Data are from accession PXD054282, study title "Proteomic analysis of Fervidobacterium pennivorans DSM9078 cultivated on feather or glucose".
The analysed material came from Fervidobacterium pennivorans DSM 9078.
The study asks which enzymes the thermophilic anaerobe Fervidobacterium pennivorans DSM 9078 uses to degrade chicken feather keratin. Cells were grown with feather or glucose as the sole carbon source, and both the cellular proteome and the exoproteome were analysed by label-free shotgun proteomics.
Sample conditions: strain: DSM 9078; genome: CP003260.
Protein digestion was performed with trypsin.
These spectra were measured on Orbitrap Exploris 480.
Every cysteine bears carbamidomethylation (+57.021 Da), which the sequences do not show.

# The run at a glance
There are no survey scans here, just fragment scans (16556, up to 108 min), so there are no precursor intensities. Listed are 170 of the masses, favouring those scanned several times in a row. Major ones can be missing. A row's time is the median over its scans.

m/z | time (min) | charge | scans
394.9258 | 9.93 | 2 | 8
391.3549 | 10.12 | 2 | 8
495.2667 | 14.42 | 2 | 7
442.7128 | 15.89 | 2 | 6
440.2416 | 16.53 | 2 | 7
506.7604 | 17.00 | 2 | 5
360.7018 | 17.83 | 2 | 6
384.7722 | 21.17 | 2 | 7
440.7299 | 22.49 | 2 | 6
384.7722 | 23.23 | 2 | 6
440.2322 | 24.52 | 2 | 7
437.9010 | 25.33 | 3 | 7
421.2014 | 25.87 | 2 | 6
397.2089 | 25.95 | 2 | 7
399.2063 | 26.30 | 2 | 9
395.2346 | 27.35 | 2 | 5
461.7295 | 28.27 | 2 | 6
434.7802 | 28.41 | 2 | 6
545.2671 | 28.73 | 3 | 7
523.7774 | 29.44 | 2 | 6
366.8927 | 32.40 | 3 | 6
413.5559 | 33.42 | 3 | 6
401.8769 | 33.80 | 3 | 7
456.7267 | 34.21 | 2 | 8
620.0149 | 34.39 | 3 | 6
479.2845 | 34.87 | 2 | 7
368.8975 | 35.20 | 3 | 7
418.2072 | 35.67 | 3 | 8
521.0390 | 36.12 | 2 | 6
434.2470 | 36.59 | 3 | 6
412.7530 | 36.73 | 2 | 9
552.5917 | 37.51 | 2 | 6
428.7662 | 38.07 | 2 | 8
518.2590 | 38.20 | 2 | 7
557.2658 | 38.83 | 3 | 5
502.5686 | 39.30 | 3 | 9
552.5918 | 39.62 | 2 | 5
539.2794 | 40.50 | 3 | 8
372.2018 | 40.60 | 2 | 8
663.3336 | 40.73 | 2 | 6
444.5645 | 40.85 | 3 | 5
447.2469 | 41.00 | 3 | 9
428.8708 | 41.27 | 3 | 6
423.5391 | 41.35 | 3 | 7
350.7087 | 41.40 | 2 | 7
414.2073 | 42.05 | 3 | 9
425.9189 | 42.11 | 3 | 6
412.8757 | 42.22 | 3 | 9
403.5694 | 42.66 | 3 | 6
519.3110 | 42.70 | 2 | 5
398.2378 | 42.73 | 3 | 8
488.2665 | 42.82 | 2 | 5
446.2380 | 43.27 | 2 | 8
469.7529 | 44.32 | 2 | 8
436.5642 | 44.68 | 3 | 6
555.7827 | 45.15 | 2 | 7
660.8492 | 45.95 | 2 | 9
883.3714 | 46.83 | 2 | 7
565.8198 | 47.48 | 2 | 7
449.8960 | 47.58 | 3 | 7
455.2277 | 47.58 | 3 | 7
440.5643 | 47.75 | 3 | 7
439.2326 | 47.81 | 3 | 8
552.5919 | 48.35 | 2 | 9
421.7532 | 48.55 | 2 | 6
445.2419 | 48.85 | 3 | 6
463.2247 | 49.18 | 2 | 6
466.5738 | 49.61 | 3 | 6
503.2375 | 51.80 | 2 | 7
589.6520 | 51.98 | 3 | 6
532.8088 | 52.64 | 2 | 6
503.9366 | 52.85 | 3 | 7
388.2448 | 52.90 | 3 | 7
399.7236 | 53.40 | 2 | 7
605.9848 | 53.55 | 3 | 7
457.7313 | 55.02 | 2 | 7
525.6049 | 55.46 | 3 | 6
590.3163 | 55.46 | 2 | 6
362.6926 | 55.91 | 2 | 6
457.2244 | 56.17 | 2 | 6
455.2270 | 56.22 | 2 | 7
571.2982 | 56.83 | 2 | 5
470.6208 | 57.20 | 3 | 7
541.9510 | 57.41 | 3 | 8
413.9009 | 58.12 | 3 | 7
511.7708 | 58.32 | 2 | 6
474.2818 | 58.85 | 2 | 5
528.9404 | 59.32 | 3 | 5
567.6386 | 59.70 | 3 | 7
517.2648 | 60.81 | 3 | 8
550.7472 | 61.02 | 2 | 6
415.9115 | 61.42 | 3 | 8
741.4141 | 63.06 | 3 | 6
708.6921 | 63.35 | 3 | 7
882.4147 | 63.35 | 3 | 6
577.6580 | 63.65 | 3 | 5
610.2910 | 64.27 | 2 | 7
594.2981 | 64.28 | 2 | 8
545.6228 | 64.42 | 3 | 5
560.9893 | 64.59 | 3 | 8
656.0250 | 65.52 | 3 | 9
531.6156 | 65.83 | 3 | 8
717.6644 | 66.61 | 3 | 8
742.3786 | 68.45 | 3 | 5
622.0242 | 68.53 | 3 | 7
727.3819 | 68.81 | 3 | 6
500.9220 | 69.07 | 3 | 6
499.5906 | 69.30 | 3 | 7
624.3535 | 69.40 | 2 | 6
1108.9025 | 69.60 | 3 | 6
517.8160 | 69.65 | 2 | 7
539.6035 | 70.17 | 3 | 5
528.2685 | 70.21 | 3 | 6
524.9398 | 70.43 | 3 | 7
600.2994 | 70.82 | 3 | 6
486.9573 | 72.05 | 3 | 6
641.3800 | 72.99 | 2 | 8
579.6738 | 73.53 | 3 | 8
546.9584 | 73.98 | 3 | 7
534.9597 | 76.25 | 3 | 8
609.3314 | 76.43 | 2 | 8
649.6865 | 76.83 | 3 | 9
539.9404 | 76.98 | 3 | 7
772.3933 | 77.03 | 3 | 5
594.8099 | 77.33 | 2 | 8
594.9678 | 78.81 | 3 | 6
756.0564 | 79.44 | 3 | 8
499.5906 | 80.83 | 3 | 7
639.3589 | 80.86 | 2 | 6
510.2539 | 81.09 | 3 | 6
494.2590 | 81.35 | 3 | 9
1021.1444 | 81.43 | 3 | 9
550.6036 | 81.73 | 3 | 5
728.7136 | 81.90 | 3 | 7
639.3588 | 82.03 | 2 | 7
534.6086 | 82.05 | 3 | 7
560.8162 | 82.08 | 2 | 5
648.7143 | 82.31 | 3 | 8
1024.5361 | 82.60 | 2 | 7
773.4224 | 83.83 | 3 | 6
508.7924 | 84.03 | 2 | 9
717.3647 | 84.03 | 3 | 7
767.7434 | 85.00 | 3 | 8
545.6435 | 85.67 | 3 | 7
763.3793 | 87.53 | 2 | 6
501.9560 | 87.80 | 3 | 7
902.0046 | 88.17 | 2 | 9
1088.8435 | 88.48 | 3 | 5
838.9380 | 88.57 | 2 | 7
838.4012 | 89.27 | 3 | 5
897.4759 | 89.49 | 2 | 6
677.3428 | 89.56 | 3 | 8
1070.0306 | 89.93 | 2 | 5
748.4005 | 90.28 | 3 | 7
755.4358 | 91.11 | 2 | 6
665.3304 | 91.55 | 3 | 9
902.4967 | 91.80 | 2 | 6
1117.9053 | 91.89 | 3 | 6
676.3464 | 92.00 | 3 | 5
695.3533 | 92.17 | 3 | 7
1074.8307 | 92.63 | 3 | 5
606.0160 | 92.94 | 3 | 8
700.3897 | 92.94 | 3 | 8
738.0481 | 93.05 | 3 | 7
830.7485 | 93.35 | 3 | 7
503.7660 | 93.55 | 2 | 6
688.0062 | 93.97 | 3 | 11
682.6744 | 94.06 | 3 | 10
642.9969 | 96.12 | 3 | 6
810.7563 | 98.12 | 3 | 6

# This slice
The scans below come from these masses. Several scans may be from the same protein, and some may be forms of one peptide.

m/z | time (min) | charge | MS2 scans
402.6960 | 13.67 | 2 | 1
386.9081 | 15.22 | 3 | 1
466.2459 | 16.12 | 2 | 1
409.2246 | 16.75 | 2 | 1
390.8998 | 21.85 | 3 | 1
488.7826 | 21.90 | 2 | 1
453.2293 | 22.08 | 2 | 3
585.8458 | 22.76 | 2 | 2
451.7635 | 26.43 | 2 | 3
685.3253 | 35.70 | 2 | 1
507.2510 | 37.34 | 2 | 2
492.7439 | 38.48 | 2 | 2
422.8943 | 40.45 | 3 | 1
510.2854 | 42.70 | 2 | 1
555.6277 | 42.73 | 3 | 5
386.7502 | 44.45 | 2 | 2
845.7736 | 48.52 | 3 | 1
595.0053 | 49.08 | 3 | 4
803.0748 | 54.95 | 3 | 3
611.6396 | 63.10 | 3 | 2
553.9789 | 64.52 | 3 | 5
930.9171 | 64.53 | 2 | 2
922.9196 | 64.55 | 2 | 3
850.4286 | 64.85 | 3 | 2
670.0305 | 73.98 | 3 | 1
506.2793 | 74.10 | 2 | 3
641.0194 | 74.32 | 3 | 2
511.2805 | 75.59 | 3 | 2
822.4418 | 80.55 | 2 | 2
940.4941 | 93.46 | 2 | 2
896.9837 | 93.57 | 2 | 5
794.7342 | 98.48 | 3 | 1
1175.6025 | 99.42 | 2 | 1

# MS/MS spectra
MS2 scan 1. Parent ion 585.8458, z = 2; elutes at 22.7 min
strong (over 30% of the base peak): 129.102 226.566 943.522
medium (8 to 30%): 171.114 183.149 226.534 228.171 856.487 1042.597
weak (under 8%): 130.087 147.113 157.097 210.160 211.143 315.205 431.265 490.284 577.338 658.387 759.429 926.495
Assignment: KVSPTNLNGIK
Confidence: 0.99
Other candidates: n/a
What each peak is:
- 129.102: y1-H2O
- 943.522: y9
- 856.487: y8
- 1042.597: y10
- 171.114: internal GI
- 228.171: b2
- 577.338: prec-NH3^2
- 431.265: y4
- 658.387: y6
- 147.113: y1
- 210.160: b2-H2O
- 926.495: y9-NH3
- 315.205: b3
- 130.087: y1-NH3
- 211.143: b2-NH3
- 759.429: y7

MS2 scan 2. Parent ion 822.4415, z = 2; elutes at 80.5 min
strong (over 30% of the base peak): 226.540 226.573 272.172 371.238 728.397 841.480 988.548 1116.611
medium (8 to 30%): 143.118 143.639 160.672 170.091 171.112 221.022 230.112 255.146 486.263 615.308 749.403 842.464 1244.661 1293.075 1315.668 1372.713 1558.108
Assignment: GLTGAQQFILEDVPR
Confidence: 0.99
Other candidates: n/a
What each peak is:
- 728.397: y6
- 988.548: y8
- 1116.611: y9
- 841.480: y7
- 371.238: y3
- 272.172: y2
- 1244.661: y10
- 615.308: y5
- 486.263: y4
- 143.118: a2
- 255.146: y2-NH3
- 171.112: b2
- 1372.713: b13
- 230.112: internal TGA

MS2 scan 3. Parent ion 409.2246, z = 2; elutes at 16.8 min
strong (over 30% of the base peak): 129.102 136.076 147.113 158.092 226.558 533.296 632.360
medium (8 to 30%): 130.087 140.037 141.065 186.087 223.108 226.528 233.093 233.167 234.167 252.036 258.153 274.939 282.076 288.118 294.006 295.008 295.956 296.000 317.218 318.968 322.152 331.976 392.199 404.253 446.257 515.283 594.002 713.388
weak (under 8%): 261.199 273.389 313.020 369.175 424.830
Assignment: NAVESAVK
Confidence: 0.99
Other candidates: n/a
What each peak is:
- 129.102: y1-H2O
- 158.092: a2
- 147.113: y1
- 533.296: y5
- 632.360: y6
- 186.087: b2
- 130.087: y1-NH3
- 404.253: y4
- 288.118: internal ESA
- 515.283: y5-H2O
- 317.218: y3

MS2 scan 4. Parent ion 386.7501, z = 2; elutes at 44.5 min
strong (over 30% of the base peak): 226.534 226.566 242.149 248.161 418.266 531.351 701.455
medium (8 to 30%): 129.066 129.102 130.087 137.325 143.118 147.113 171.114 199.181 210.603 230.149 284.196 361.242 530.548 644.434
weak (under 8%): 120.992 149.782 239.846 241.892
Assignment: AGLIGLTK
Confidence: 0.99
Other candidates: n/a
What each peak is:
- 418.266: y4
- 531.351: y5
- 248.161: y2
- 701.455: y7
- 242.149: b3
- 147.113: y1
- 644.434: y6
- 129.066: b2
- 143.118: internal GL-CO
- 230.149: y2-H2O
- 129.102: y1-H2O
- 171.114: internal GL
- 284.196: internal GLI
- 361.242: y3
- 130.087: y1-NH3

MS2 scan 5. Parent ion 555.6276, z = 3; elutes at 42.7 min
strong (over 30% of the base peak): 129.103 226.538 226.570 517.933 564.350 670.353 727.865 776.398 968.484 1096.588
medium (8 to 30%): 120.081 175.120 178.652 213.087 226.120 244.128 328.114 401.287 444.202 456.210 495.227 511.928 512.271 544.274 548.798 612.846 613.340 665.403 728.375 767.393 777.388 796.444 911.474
Assignment: IPDDKKGDMTYILR
Confidence: 0.99
Other candidates: n/a
What each peak is:
- 968.484: y8
- 517.933: y13^3
- 776.398: y13^2
- 727.865: y12^2
- 1096.588: y9
- 670.353: y11^2
- 564.350: y4
- 328.114: internal PDD
- 796.444: y6
- 665.403: y5
- 175.120: y1
- 612.846: y10^2
- 401.287: y3
- 456.210: internal PDDK
- 213.087: internal PD
- 548.798: y9^2
- 911.474: y7
- 244.128: internal DK
- 767.393: y13-H2O^2

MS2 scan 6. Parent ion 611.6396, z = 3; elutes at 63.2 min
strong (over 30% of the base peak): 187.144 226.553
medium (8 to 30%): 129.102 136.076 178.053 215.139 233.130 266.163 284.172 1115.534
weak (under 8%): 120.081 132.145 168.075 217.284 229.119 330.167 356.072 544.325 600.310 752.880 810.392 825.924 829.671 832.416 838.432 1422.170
Assignment: TLDPYKNYYMFIHK
Confidence: 0.99
Other candidates: n/a
What each peak is:
- 187.144: a2
- 136.076: immonium Y
- 215.139: b2
- 284.172: y2
- 129.102: y1-H2O
- 1115.534: y8
- 266.163: y2-H2O
- 330.167: b3
- 832.416: b7
- 120.081: immonium F
- 838.432: y6
- 544.325: y4
- 229.119: internal LD

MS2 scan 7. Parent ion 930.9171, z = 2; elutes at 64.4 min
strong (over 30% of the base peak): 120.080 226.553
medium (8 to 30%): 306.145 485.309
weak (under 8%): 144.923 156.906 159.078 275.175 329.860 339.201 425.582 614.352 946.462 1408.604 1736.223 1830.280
Assignment: TGFFSTNCGM[+15.9949]QEPLQK
Confidence: 0.90
Other candidates: n/a
What each peak is:
- 120.080: immonium F
- 485.309: y4
- 306.145: b3
- 614.352: y5
- 946.462: y8
- 1408.604: y12
- 275.175: y2
- 159.078: b2
- 339.201: internal PLQ

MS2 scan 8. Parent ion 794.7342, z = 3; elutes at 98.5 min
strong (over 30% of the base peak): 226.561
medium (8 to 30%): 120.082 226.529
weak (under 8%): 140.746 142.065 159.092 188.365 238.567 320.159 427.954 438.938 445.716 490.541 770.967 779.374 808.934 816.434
Assignment: FATWPVPM[+15.9949]NM[+15.9949]LFVEAGVEIAK
Confidence: 0.60
Other candidates: n/a
What each peak is:
- 120.082: immonium F
- 320.159: b3
- 816.434: y8
- 159.092: immonium W

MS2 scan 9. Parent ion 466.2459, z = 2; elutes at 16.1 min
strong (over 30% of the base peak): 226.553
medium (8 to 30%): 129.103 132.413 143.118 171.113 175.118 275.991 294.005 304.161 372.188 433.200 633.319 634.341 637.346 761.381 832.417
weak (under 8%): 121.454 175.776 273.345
Assignment: VAQSIEER
Confidence: 0.99
Other candidates: n/a
What each peak is:
- 761.381: y6
- 143.118: a2
- 633.319: y5
- 171.113: b2
- 372.188: y6-H2O^2
- 832.417: y7
- 304.161: y2
- 175.118: y1
- 433.200: y3

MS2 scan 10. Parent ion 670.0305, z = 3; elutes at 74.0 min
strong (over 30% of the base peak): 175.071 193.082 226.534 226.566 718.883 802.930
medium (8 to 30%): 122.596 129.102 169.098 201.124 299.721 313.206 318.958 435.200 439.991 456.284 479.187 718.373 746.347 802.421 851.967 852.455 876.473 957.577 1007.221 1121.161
Assignment: KDIVFVVGVPHEDPAVISS
Confidence: 0.90
Other candidates: n/a
What each peak is:
- 193.082: y2
- 175.071: y2-H2O
- 718.373: b13^2
- 802.421: b15^2
- 957.577: b9
- 479.187: internal PHED
- 851.967: b16^2
- 456.284: b4

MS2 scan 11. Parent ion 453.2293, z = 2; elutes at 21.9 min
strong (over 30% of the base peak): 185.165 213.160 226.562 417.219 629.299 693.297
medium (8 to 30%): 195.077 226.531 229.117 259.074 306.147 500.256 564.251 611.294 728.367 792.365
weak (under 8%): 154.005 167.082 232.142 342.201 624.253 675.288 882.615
Assignment: IVEM[+15.9949]GGAGR
Confidence: 0.99
Other candidates: n/a
What each peak is:
- 185.165: a2
- 629.299: y7-CH4SO
- 417.219: y5
- 693.297: y7
- 213.160: b2
- 564.251: y6
- 500.256: y6-CH4SO
- 728.367: y8-CH4SO
- 792.365: y8
- 229.117: internal VE
- 232.142: y2
- 342.201: b3
- 675.288: y7-H2O

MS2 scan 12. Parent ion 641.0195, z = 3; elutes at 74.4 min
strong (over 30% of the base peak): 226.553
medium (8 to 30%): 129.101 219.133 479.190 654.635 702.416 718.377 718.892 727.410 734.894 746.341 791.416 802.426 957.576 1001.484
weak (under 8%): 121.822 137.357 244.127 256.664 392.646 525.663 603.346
Relative to scan 10, the neutral mass is about 87.03 Da lighter. The peaks in common include scan 10's b9, b13^2 and b15^2.
Assignment: KDIVFVVGVPHEDPAVIS
Confidence: 0.90
Other candidates: n/a
What each peak is:
- 718.377: b13^2
- 802.426: b15^2
- 219.133: y2
- 479.190: internal PHED
- 702.416: b6
- 957.576: b9
- 244.127: b2
- 603.346: b5

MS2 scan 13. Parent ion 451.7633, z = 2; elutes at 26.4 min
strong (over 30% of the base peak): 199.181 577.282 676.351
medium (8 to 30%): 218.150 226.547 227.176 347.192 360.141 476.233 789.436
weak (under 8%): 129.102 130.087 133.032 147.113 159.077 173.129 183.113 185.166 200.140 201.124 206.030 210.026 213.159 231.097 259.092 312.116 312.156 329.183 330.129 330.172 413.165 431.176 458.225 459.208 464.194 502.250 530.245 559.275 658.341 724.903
Assignment: LIVTEEAK
Confidence: 0.99
Other candidates: n/a
What each peak is:
- 199.181: a2
- 676.351: y6
- 577.282: y5
- 227.176: b2
- 218.150: y2
- 789.436: y7
- 360.141: internal TEE
- 476.233: y4
- 347.192: y3
- 459.208: y4-NH3
- 231.097: internal TE
- 329.183: y3-H2O
- 431.176: internal TEEA
- 658.341: y6-H2O
- 129.102: y1-H2O
- 147.113: y1
- 185.166: internal IV-CO
- 458.225: y4-H2O
- 201.124: y2-NH3
- 330.129: internal EEA
- 259.092: internal EE
- 130.087: y1-NH3
- 312.116: internal EEA-H2O
- 559.275: y5-H2O
- 200.140: y2-H2O
- 213.159: internal IV

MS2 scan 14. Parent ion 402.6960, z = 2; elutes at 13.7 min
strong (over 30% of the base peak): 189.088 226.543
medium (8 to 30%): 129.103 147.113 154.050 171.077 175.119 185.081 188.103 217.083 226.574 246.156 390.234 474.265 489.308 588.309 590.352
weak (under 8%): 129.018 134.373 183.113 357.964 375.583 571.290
Assignment: SENIDAR
Confidence: 0.95
Other candidates: n/a
What each peak is:
- 189.088: a2
- 588.309: y5
- 246.156: y2
- 175.119: y1
- 474.265: y4
- 217.083: b2

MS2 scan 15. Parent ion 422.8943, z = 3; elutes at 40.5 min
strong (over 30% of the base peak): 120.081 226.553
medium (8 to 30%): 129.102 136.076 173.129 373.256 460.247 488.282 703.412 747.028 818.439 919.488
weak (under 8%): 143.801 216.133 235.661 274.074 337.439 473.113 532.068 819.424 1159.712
Assignment: FSITDSKDVVR
Confidence: 0.99
Other candidates: n/a
What each peak is:
- 120.081: immonium F
- 488.282: y4
- 818.439: y7
- 919.488: y8
- 460.247: y8^2
- 703.412: y6
- 373.256: y3
- 216.133: internal SK

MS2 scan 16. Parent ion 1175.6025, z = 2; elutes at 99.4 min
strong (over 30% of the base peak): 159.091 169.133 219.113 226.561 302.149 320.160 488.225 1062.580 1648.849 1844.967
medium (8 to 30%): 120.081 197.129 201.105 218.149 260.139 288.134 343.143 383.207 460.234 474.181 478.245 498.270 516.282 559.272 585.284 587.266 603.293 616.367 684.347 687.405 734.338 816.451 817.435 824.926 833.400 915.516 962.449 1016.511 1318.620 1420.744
Assignment: FATWPVPMNMLFVEAGVEIAK
Confidence: 0.99
Other candidates: n/a
What each peak is:
- 1648.849: y15
- 159.091: immonium W
- 320.160: b3
- 1844.967: y17
- 1062.580: y10
- 302.149: b3-H2O
- 219.113: b2
- 169.133: internal PV-CO
- 488.225: b4-H2O
- 816.451: y8
- 288.134: internal TW
- 260.139: internal TW-CO
- 915.516: y9
- 587.266: internal PMNML
- 687.405: y7
- 343.143: internal PMN
- 474.181: internal PMNM
- 824.926: y15^2
- 734.338: internal PMNMLF
- 383.207: internal WPV
- 197.129: internal PV
- 1420.744: y13
- 616.367: y6
- 684.347: b6-H2O
- 585.284: b5-H2O
- 120.081: immonium F
- 218.149: y2
- 201.105: b2-H2O
- 603.293: b5

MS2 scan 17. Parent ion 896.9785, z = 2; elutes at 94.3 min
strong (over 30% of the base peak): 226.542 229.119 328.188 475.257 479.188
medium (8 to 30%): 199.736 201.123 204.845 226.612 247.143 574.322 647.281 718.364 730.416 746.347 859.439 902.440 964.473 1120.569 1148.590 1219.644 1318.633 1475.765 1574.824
Assignment: DIVFVVGVPHEDPAVIS
Confidence: 0.99
Other candidates: n/a
What each peak is:
- 328.188: b3
- 229.119: b2
- 475.257: b4
- 479.188: internal PHED
- 201.123: a2
- 574.322: b5
- 1219.644: y12
- 964.473: y9
- 1574.824: b15
- 1475.765: b14
- 1120.569: y11
- 647.281: internal PHEDPA
- 730.416: b7
- 247.143: internal VF

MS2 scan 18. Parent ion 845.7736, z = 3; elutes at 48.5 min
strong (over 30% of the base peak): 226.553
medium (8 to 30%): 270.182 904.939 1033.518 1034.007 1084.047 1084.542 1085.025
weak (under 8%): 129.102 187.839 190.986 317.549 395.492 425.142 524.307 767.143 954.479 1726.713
Assignment: IGVVTGTVSQGEDEYRGAENVVKK
Confidence: 0.60
Other candidates: n/a
What each peak is:
- 1084.542: y20^2 isotope
- 270.182: b3
- 1084.047: y20^2
- 1033.518: y19^2
- 904.939: y16^2
- 954.479: y17^2
- 129.102: y1-H2O

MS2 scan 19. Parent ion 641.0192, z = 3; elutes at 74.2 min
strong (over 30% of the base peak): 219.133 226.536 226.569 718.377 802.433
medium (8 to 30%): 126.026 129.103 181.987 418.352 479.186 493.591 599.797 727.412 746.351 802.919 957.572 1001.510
The same precursor as scan 12 and at about the same time. Recurring here: scan 12's b9, b13^2, b15^2 and y2.
Assignment: KDIVFVVGVPHEDPAVIS
Confidence: 0.60
Other candidates: n/a
What each peak is:
- 219.133: y2
- 718.377: b13^2
- 802.433: b15^2
- 957.572: b9
- 479.186: internal PHED

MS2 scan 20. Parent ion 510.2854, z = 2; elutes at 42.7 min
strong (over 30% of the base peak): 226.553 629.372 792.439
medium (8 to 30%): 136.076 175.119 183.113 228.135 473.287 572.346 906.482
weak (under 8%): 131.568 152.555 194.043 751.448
Assignment: INYGVANIR
Confidence: 0.99
Other candidates: n/a
What each peak is:
- 792.439: y7
- 629.372: y6
- 473.287: y4
- 228.135: b2
- 906.482: y8
- 572.346: y5
- 175.119: y1
- 136.076: immonium Y

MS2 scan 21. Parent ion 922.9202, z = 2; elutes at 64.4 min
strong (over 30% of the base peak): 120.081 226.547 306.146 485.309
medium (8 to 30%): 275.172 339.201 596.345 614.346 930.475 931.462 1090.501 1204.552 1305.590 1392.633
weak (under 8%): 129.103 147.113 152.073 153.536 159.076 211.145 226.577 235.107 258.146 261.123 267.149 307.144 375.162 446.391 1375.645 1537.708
Compared with scan 7, this peptide measures about 15.99 Da lighter. Shared peaks include scan 7's b2, b3, y2, y4 and y5. Shifted by that mass: scan 7's y8 to 930.475, y12 to 1392.633.
Assignment: TGFFSTNCGMQEPLQK
Confidence: 0.99
Other candidates: n/a
What each peak is:
- 120.081: immonium F
- 485.309: y4
- 306.146: b3
- 930.475: y8
- 1392.633: y12
- 1090.501: y9
- 339.201: internal PLQ
- 614.346: y5
- 1204.552: y10
- 275.172: y2
- 1305.590: y11
- 596.345: y5-H2O
- 211.145: internal PL
- 159.076: b2
- 147.113: y1
- 129.103: y1-H2O
- 258.146: y2-NH3
- 235.107: internal FS

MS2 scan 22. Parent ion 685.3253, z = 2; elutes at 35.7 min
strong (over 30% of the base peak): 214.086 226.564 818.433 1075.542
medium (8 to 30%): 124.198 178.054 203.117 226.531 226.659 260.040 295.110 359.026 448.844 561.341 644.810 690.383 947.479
Assignment: FM[+15.9949]QEQETTIAR
Confidence: 0.99
Other candidates: n/a
What each peak is:
- 1075.542: y9
- 818.433: y7
- 690.383: y6
- 295.110: b2
- 947.479: y8
- 561.341: y5

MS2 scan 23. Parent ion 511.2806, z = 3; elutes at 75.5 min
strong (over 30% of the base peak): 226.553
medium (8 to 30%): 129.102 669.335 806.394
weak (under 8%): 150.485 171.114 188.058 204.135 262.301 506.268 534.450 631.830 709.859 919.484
Assignment: LGVETIIHYSFPR
Confidence: 0.99
Other candidates: n/a
What each peak is:
- 806.394: y6
- 669.335: y5
- 919.484: y7
- 506.268: y4
- 171.114: b2
- 631.830: y10^2

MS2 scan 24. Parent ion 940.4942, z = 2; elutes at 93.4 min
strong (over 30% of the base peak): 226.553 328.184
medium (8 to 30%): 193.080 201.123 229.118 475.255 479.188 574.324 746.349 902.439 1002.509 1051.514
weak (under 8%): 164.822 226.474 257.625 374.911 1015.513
Against scan 17, the neutral mass is about 87.03 Da heavier. Recurring here: scan 17's b2, b3, b4 and b5. Shifted by that mass: that scan's y9 to 1051.514 (y10 here).
Assignment: DIVFVVGVPHEDPAVISS
Confidence: 0.90
Other candidates: n/a
What each peak is:
- 328.184: b3
- 229.118: b2
- 479.188: internal PHED
- 574.324: b5
- 201.123: a2
- 475.255: b4
- 1051.514: y10
- 193.080: y2

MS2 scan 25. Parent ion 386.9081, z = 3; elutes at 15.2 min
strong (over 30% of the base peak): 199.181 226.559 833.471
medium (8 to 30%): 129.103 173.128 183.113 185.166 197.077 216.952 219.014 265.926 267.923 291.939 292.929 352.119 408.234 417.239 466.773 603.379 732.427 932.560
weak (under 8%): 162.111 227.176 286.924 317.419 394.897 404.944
Compared with scan 13, the neutral mass is about 256.19 Da heavier. The peaks in common include scan 13's b2. Shifted by that mass: scan 13's y3 to 603.379 (y5 here), y4 to 732.427 (y6 here), y5 to 833.471 (y7 here).
Assignment: LIVTEEAKKK
Confidence: 0.90
Other candidates: n/a
What each peak is:
- 199.181: a2
- 833.471: y7
- 129.103: y1-H2O
- 417.239: y7^2
- 732.427: y6
- 603.379: y5
- 466.773: y8^2
- 408.234: y7-H2O^2
- 227.176: b2

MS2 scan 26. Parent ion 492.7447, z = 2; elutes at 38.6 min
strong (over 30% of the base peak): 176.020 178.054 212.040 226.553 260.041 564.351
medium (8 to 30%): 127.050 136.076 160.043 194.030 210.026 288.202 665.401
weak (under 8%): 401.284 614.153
Relative to scan 5, the neutral mass is about 680.39 Da lighter. The peaks in common include scan 5's y3, y4 and y5.
Assignment: GDM[+15.9949]TYILR
Confidence: 0.99
Other candidates: n/a
What each peak is:
- 564.351: y4
- 665.401: y5
- 288.202: y2
- 136.076: immonium Y
- 401.284: y3

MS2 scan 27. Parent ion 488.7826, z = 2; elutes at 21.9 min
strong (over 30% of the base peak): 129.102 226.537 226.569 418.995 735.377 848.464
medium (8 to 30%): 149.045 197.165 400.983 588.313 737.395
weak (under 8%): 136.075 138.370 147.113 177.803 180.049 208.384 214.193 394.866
Assignment: KIFVANER
Confidence: 0.90
Other candidates: n/a
What each peak is:
- 735.377: y6
- 848.464: y7
- 588.313: y5
- 214.193: a2

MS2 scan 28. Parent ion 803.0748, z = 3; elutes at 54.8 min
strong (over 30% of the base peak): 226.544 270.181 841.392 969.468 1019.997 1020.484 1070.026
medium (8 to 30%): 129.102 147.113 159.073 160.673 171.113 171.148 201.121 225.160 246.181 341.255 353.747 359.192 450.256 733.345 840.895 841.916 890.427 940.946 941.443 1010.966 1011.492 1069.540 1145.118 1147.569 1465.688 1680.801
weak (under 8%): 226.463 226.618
Assignment: IGVVTGTVSQGEDEYRGAENVVK
Confidence: 0.99
Other candidates: n/a
What each peak is:
- 1019.997: y19^2
- 270.181: b3
- 969.468: y18^2
- 841.392: y15^2 isotope
- 147.113: y1
- 890.427: y16^2
- 840.895: y15^2
- 171.113: b2
- 246.181: y2
- 1069.540: y20^2
- 1680.801: y15
- 129.102: y1-H2O
- 941.443: y17^2 isotope
- 1465.688: y13
- 1147.569: y22^2
- 940.946: y17^2
- 1010.966: y19-H2O^2
- 359.192: internal VTGT
- 733.345: y13^2
- 201.121: internal VT
- 1011.492: y19-NH3^2

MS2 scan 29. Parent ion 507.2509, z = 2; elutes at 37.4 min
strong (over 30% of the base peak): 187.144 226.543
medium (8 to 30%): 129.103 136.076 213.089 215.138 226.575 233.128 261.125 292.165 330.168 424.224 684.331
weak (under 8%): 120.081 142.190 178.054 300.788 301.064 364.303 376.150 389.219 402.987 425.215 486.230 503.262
Assignment: unassigned

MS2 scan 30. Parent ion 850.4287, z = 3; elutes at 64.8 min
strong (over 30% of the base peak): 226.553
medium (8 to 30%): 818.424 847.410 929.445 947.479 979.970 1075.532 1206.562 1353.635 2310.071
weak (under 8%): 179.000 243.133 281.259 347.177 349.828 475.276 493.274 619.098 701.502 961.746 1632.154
Against scan 22, the neutral mass is about 1179.63 Da heavier. The peaks in common include that scan's y7, y8 and y9.
Assignment: EIIHVTYPDKFMQEQETTIAR
Confidence: 0.90
Other candidates: n/a
What each peak is:
- 947.479: y8
- 847.410: y14^2
- 818.424: y7
- 1206.562: y10
- 1353.635: y11
- 1075.532: y9
- 243.133: b2
- 493.274: b4

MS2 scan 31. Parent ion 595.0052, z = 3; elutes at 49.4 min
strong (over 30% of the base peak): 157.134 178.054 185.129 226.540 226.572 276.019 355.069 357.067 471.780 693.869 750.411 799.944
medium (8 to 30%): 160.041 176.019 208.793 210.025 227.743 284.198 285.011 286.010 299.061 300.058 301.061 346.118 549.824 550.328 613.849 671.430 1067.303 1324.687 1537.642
Assignment: AIVICQGVPGTTAAIRR
Confidence: 0.90
Other candidates: n/a
What each peak is:
- 693.869: y13^2
- 750.411: y14^2
- 185.129: b2
- 471.780: y9^2
- 157.134: a2
- 799.944: y15^2
- 613.849: y12^2
- 550.328: y11^2 isotope
- 549.824: y11^2
- 346.118: internal CQG
- 284.198: b3

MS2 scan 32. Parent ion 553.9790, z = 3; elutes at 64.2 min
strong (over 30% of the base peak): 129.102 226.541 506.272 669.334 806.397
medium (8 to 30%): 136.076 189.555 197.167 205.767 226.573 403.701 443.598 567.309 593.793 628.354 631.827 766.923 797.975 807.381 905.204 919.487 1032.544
Compared with scan 23, the neutral mass is about 128.10 Da heavier. Recurring here: scan 23's y4, y5, y6, y7 and y10^2.
Assignment: KLGVETIIHYSFPR
Confidence: 0.99
Other candidates: n/a
What each peak is:
- 806.397: y6
- 669.334: y5
- 506.272: y4
- 403.701: y6^2
- 919.487: y7
- 567.309: y9^2
- 631.827: y10^2
- 136.076: immonium Y

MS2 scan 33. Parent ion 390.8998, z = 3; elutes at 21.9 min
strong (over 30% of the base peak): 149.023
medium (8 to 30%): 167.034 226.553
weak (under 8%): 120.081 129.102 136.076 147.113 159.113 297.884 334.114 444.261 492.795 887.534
Assignment: unassigned

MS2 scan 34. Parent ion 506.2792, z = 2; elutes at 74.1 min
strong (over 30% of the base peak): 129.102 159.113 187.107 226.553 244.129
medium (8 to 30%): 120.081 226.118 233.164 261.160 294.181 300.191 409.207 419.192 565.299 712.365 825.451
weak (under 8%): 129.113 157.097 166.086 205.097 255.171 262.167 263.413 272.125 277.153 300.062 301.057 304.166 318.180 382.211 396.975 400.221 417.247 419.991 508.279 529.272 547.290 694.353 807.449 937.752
Assignment: SVIFGVDKF
Confidence: 0.99
Other candidates: n/a
What each peak is:
- 159.113: a2
- 187.107: b2
- 129.102: internal GV-CO
- 244.129: internal DK
- 712.365: y6
- 565.299: y5
- 233.164: internal IF-CO
- 294.181: y2
- 120.081: immonium F
- 825.451: y7
- 409.207: y3
- 419.192: internal FGVD
- 300.191: b3
- 261.160: internal IF
- 318.180: internal IFG
- 547.290: y5-H2O
- 166.086: y1
- 205.097: internal FG
- 400.221: internal GVDK
- 277.153: y2-NH3
- 304.166: internal FGV
- 694.353: y6-H2O
- 157.097: internal GV
- 508.279: y4
- 417.247: internal VIFG
- 272.125: internal GVD

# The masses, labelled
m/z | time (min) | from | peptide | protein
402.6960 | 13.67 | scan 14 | SENIDAR | Ketoreductase domain-containing protein (H9UBV5)
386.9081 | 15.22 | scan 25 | LIVTEEAKKK | DUF3798 domain-containing protein (H9UE05)
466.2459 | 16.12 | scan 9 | VAQSIEER | Dehydrogenase (H9UF06)
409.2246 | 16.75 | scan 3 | NAVESAVK | Ketoreductase domain-containing protein (H9UBV5)
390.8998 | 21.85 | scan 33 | not assigned | -
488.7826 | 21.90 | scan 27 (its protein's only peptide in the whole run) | KIFVANER | histidine kinase (A0A172T198) (rests on one peptide)
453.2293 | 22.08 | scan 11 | IVEM[+15.9949]GGAGR | DUF3798 domain-containing protein (H9UE05)
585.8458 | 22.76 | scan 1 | KVSPTNLNGIK | DUF3798 domain-containing protein (H9UE05)
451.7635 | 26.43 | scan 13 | LIVTEEAK | DUF3798 domain-containing protein (H9UE05)
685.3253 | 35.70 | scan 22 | FM[+15.9949]QEQETTIAR | DUF3798 domain-containing protein (H9UE05)
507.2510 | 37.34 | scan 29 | not assigned | -
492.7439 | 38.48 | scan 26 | GDM[+15.9949]TYILR | DUF3798 domain-containing protein (H9UE05)
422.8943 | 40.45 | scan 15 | FSITDSKDVVR | hslO
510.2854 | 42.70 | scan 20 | INYGVANIR | Dehydrogenase (H9UF06)
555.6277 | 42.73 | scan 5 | IPDDKKGDMTYILR | DUF3798 domain-containing protein (H9UE05)
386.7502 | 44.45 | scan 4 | AGLIGLTK | Ketoreductase domain-containing protein (H9UBV5)
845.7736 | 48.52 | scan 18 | IGVVTGTVSQGEDEYRGAENVVKK (uncertain) | DUF3798 domain-containing protein (H9UE05), if the peptide is right
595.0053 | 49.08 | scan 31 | AIVICQGVPGTTAAIRR | DUF3798 domain-containing protein (H9UE05)
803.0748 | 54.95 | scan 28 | IGVVTGTVSQGEDEYRGAENVVK | DUF3798 domain-containing protein (H9UE05)
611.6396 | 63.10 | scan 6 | TLDPYKNYYMFIHK | DUF3798 domain-containing protein (H9UE05)
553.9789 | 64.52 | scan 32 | KLGVETIIHYSFPR | DUF3798 domain-containing protein (H9UE05)
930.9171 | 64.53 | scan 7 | TGFFSTNCGM[+15.9949]QEPLQK | DUF3798 domain-containing protein (H9UE05)
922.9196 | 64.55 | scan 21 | TGFFSTNCGMQEPLQK | DUF3798 domain-containing protein (H9UE05)
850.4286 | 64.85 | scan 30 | EIIHVTYPDKFMQEQETTIAR | DUF3798 domain-containing protein (H9UE05)
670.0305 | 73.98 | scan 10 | KDIVFVVGVPHEDPAVISS | DUF3798 domain-containing protein (H9UE05)
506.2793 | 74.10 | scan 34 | SVIFGVDKF | DUF3798 domain-containing protein (H9UE05)
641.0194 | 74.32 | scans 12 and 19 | KDIVFVVGVPHEDPAVIS | DUF3798 domain-containing protein (H9UE05)
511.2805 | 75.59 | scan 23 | LGVETIIHYSFPR | DUF3798 domain-containing protein (H9UE05)
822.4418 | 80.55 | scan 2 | GLTGAQQFILEDVPR | DUF3798 domain-containing protein (H9UE05)
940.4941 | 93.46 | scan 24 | DIVFVVGVPHEDPAVISS | DUF3798 domain-containing protein (H9UE05)
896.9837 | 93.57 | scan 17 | DIVFVVGVPHEDPAVIS | DUF3798 domain-containing protein (H9UE05)
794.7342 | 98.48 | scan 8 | FATWPVPM[+15.9949]NM[+15.9949]LFVEAGVEIAK (uncertain) | DUF3798 domain-containing protein (H9UE05), if the peptide is right
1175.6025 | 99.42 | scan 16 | FATWPVPMNMLFVEAGVEIAK | DUF3798 domain-containing protein (H9UE05)

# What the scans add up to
- Scans 1, 2, 5, 6, 7, 10, 11, 12, 13, 16, 17, 21, 22, 23, 24, 25, 26, 28, 30, 31, 32 and 34: 21 peptides of DUF3798 domain-containing protein (Ferpe_1690, H9UE05). These scans cover residues 25-47, 52-72, 84-100, 106-124, 147-160, 198-212, 221-236, 265-278, 284-313, 319-339 and 349-371 of its 371 residues. Scans 8, 18 and 19 may belong here too.
- Scans 3, 4 and 14: 3 peptides of Ketoreductase domain-containing protein (Ferpe_0886, H9UBV5). These scans cover residues 42-48, 61-68 and 152-159 of its 238 residues.
- Scans 9 and 20: 2 peptides of Dehydrogenase (Ferpe_2053, H9UF06). These scans cover residues 48-55 and 155-163 of its 368 residues.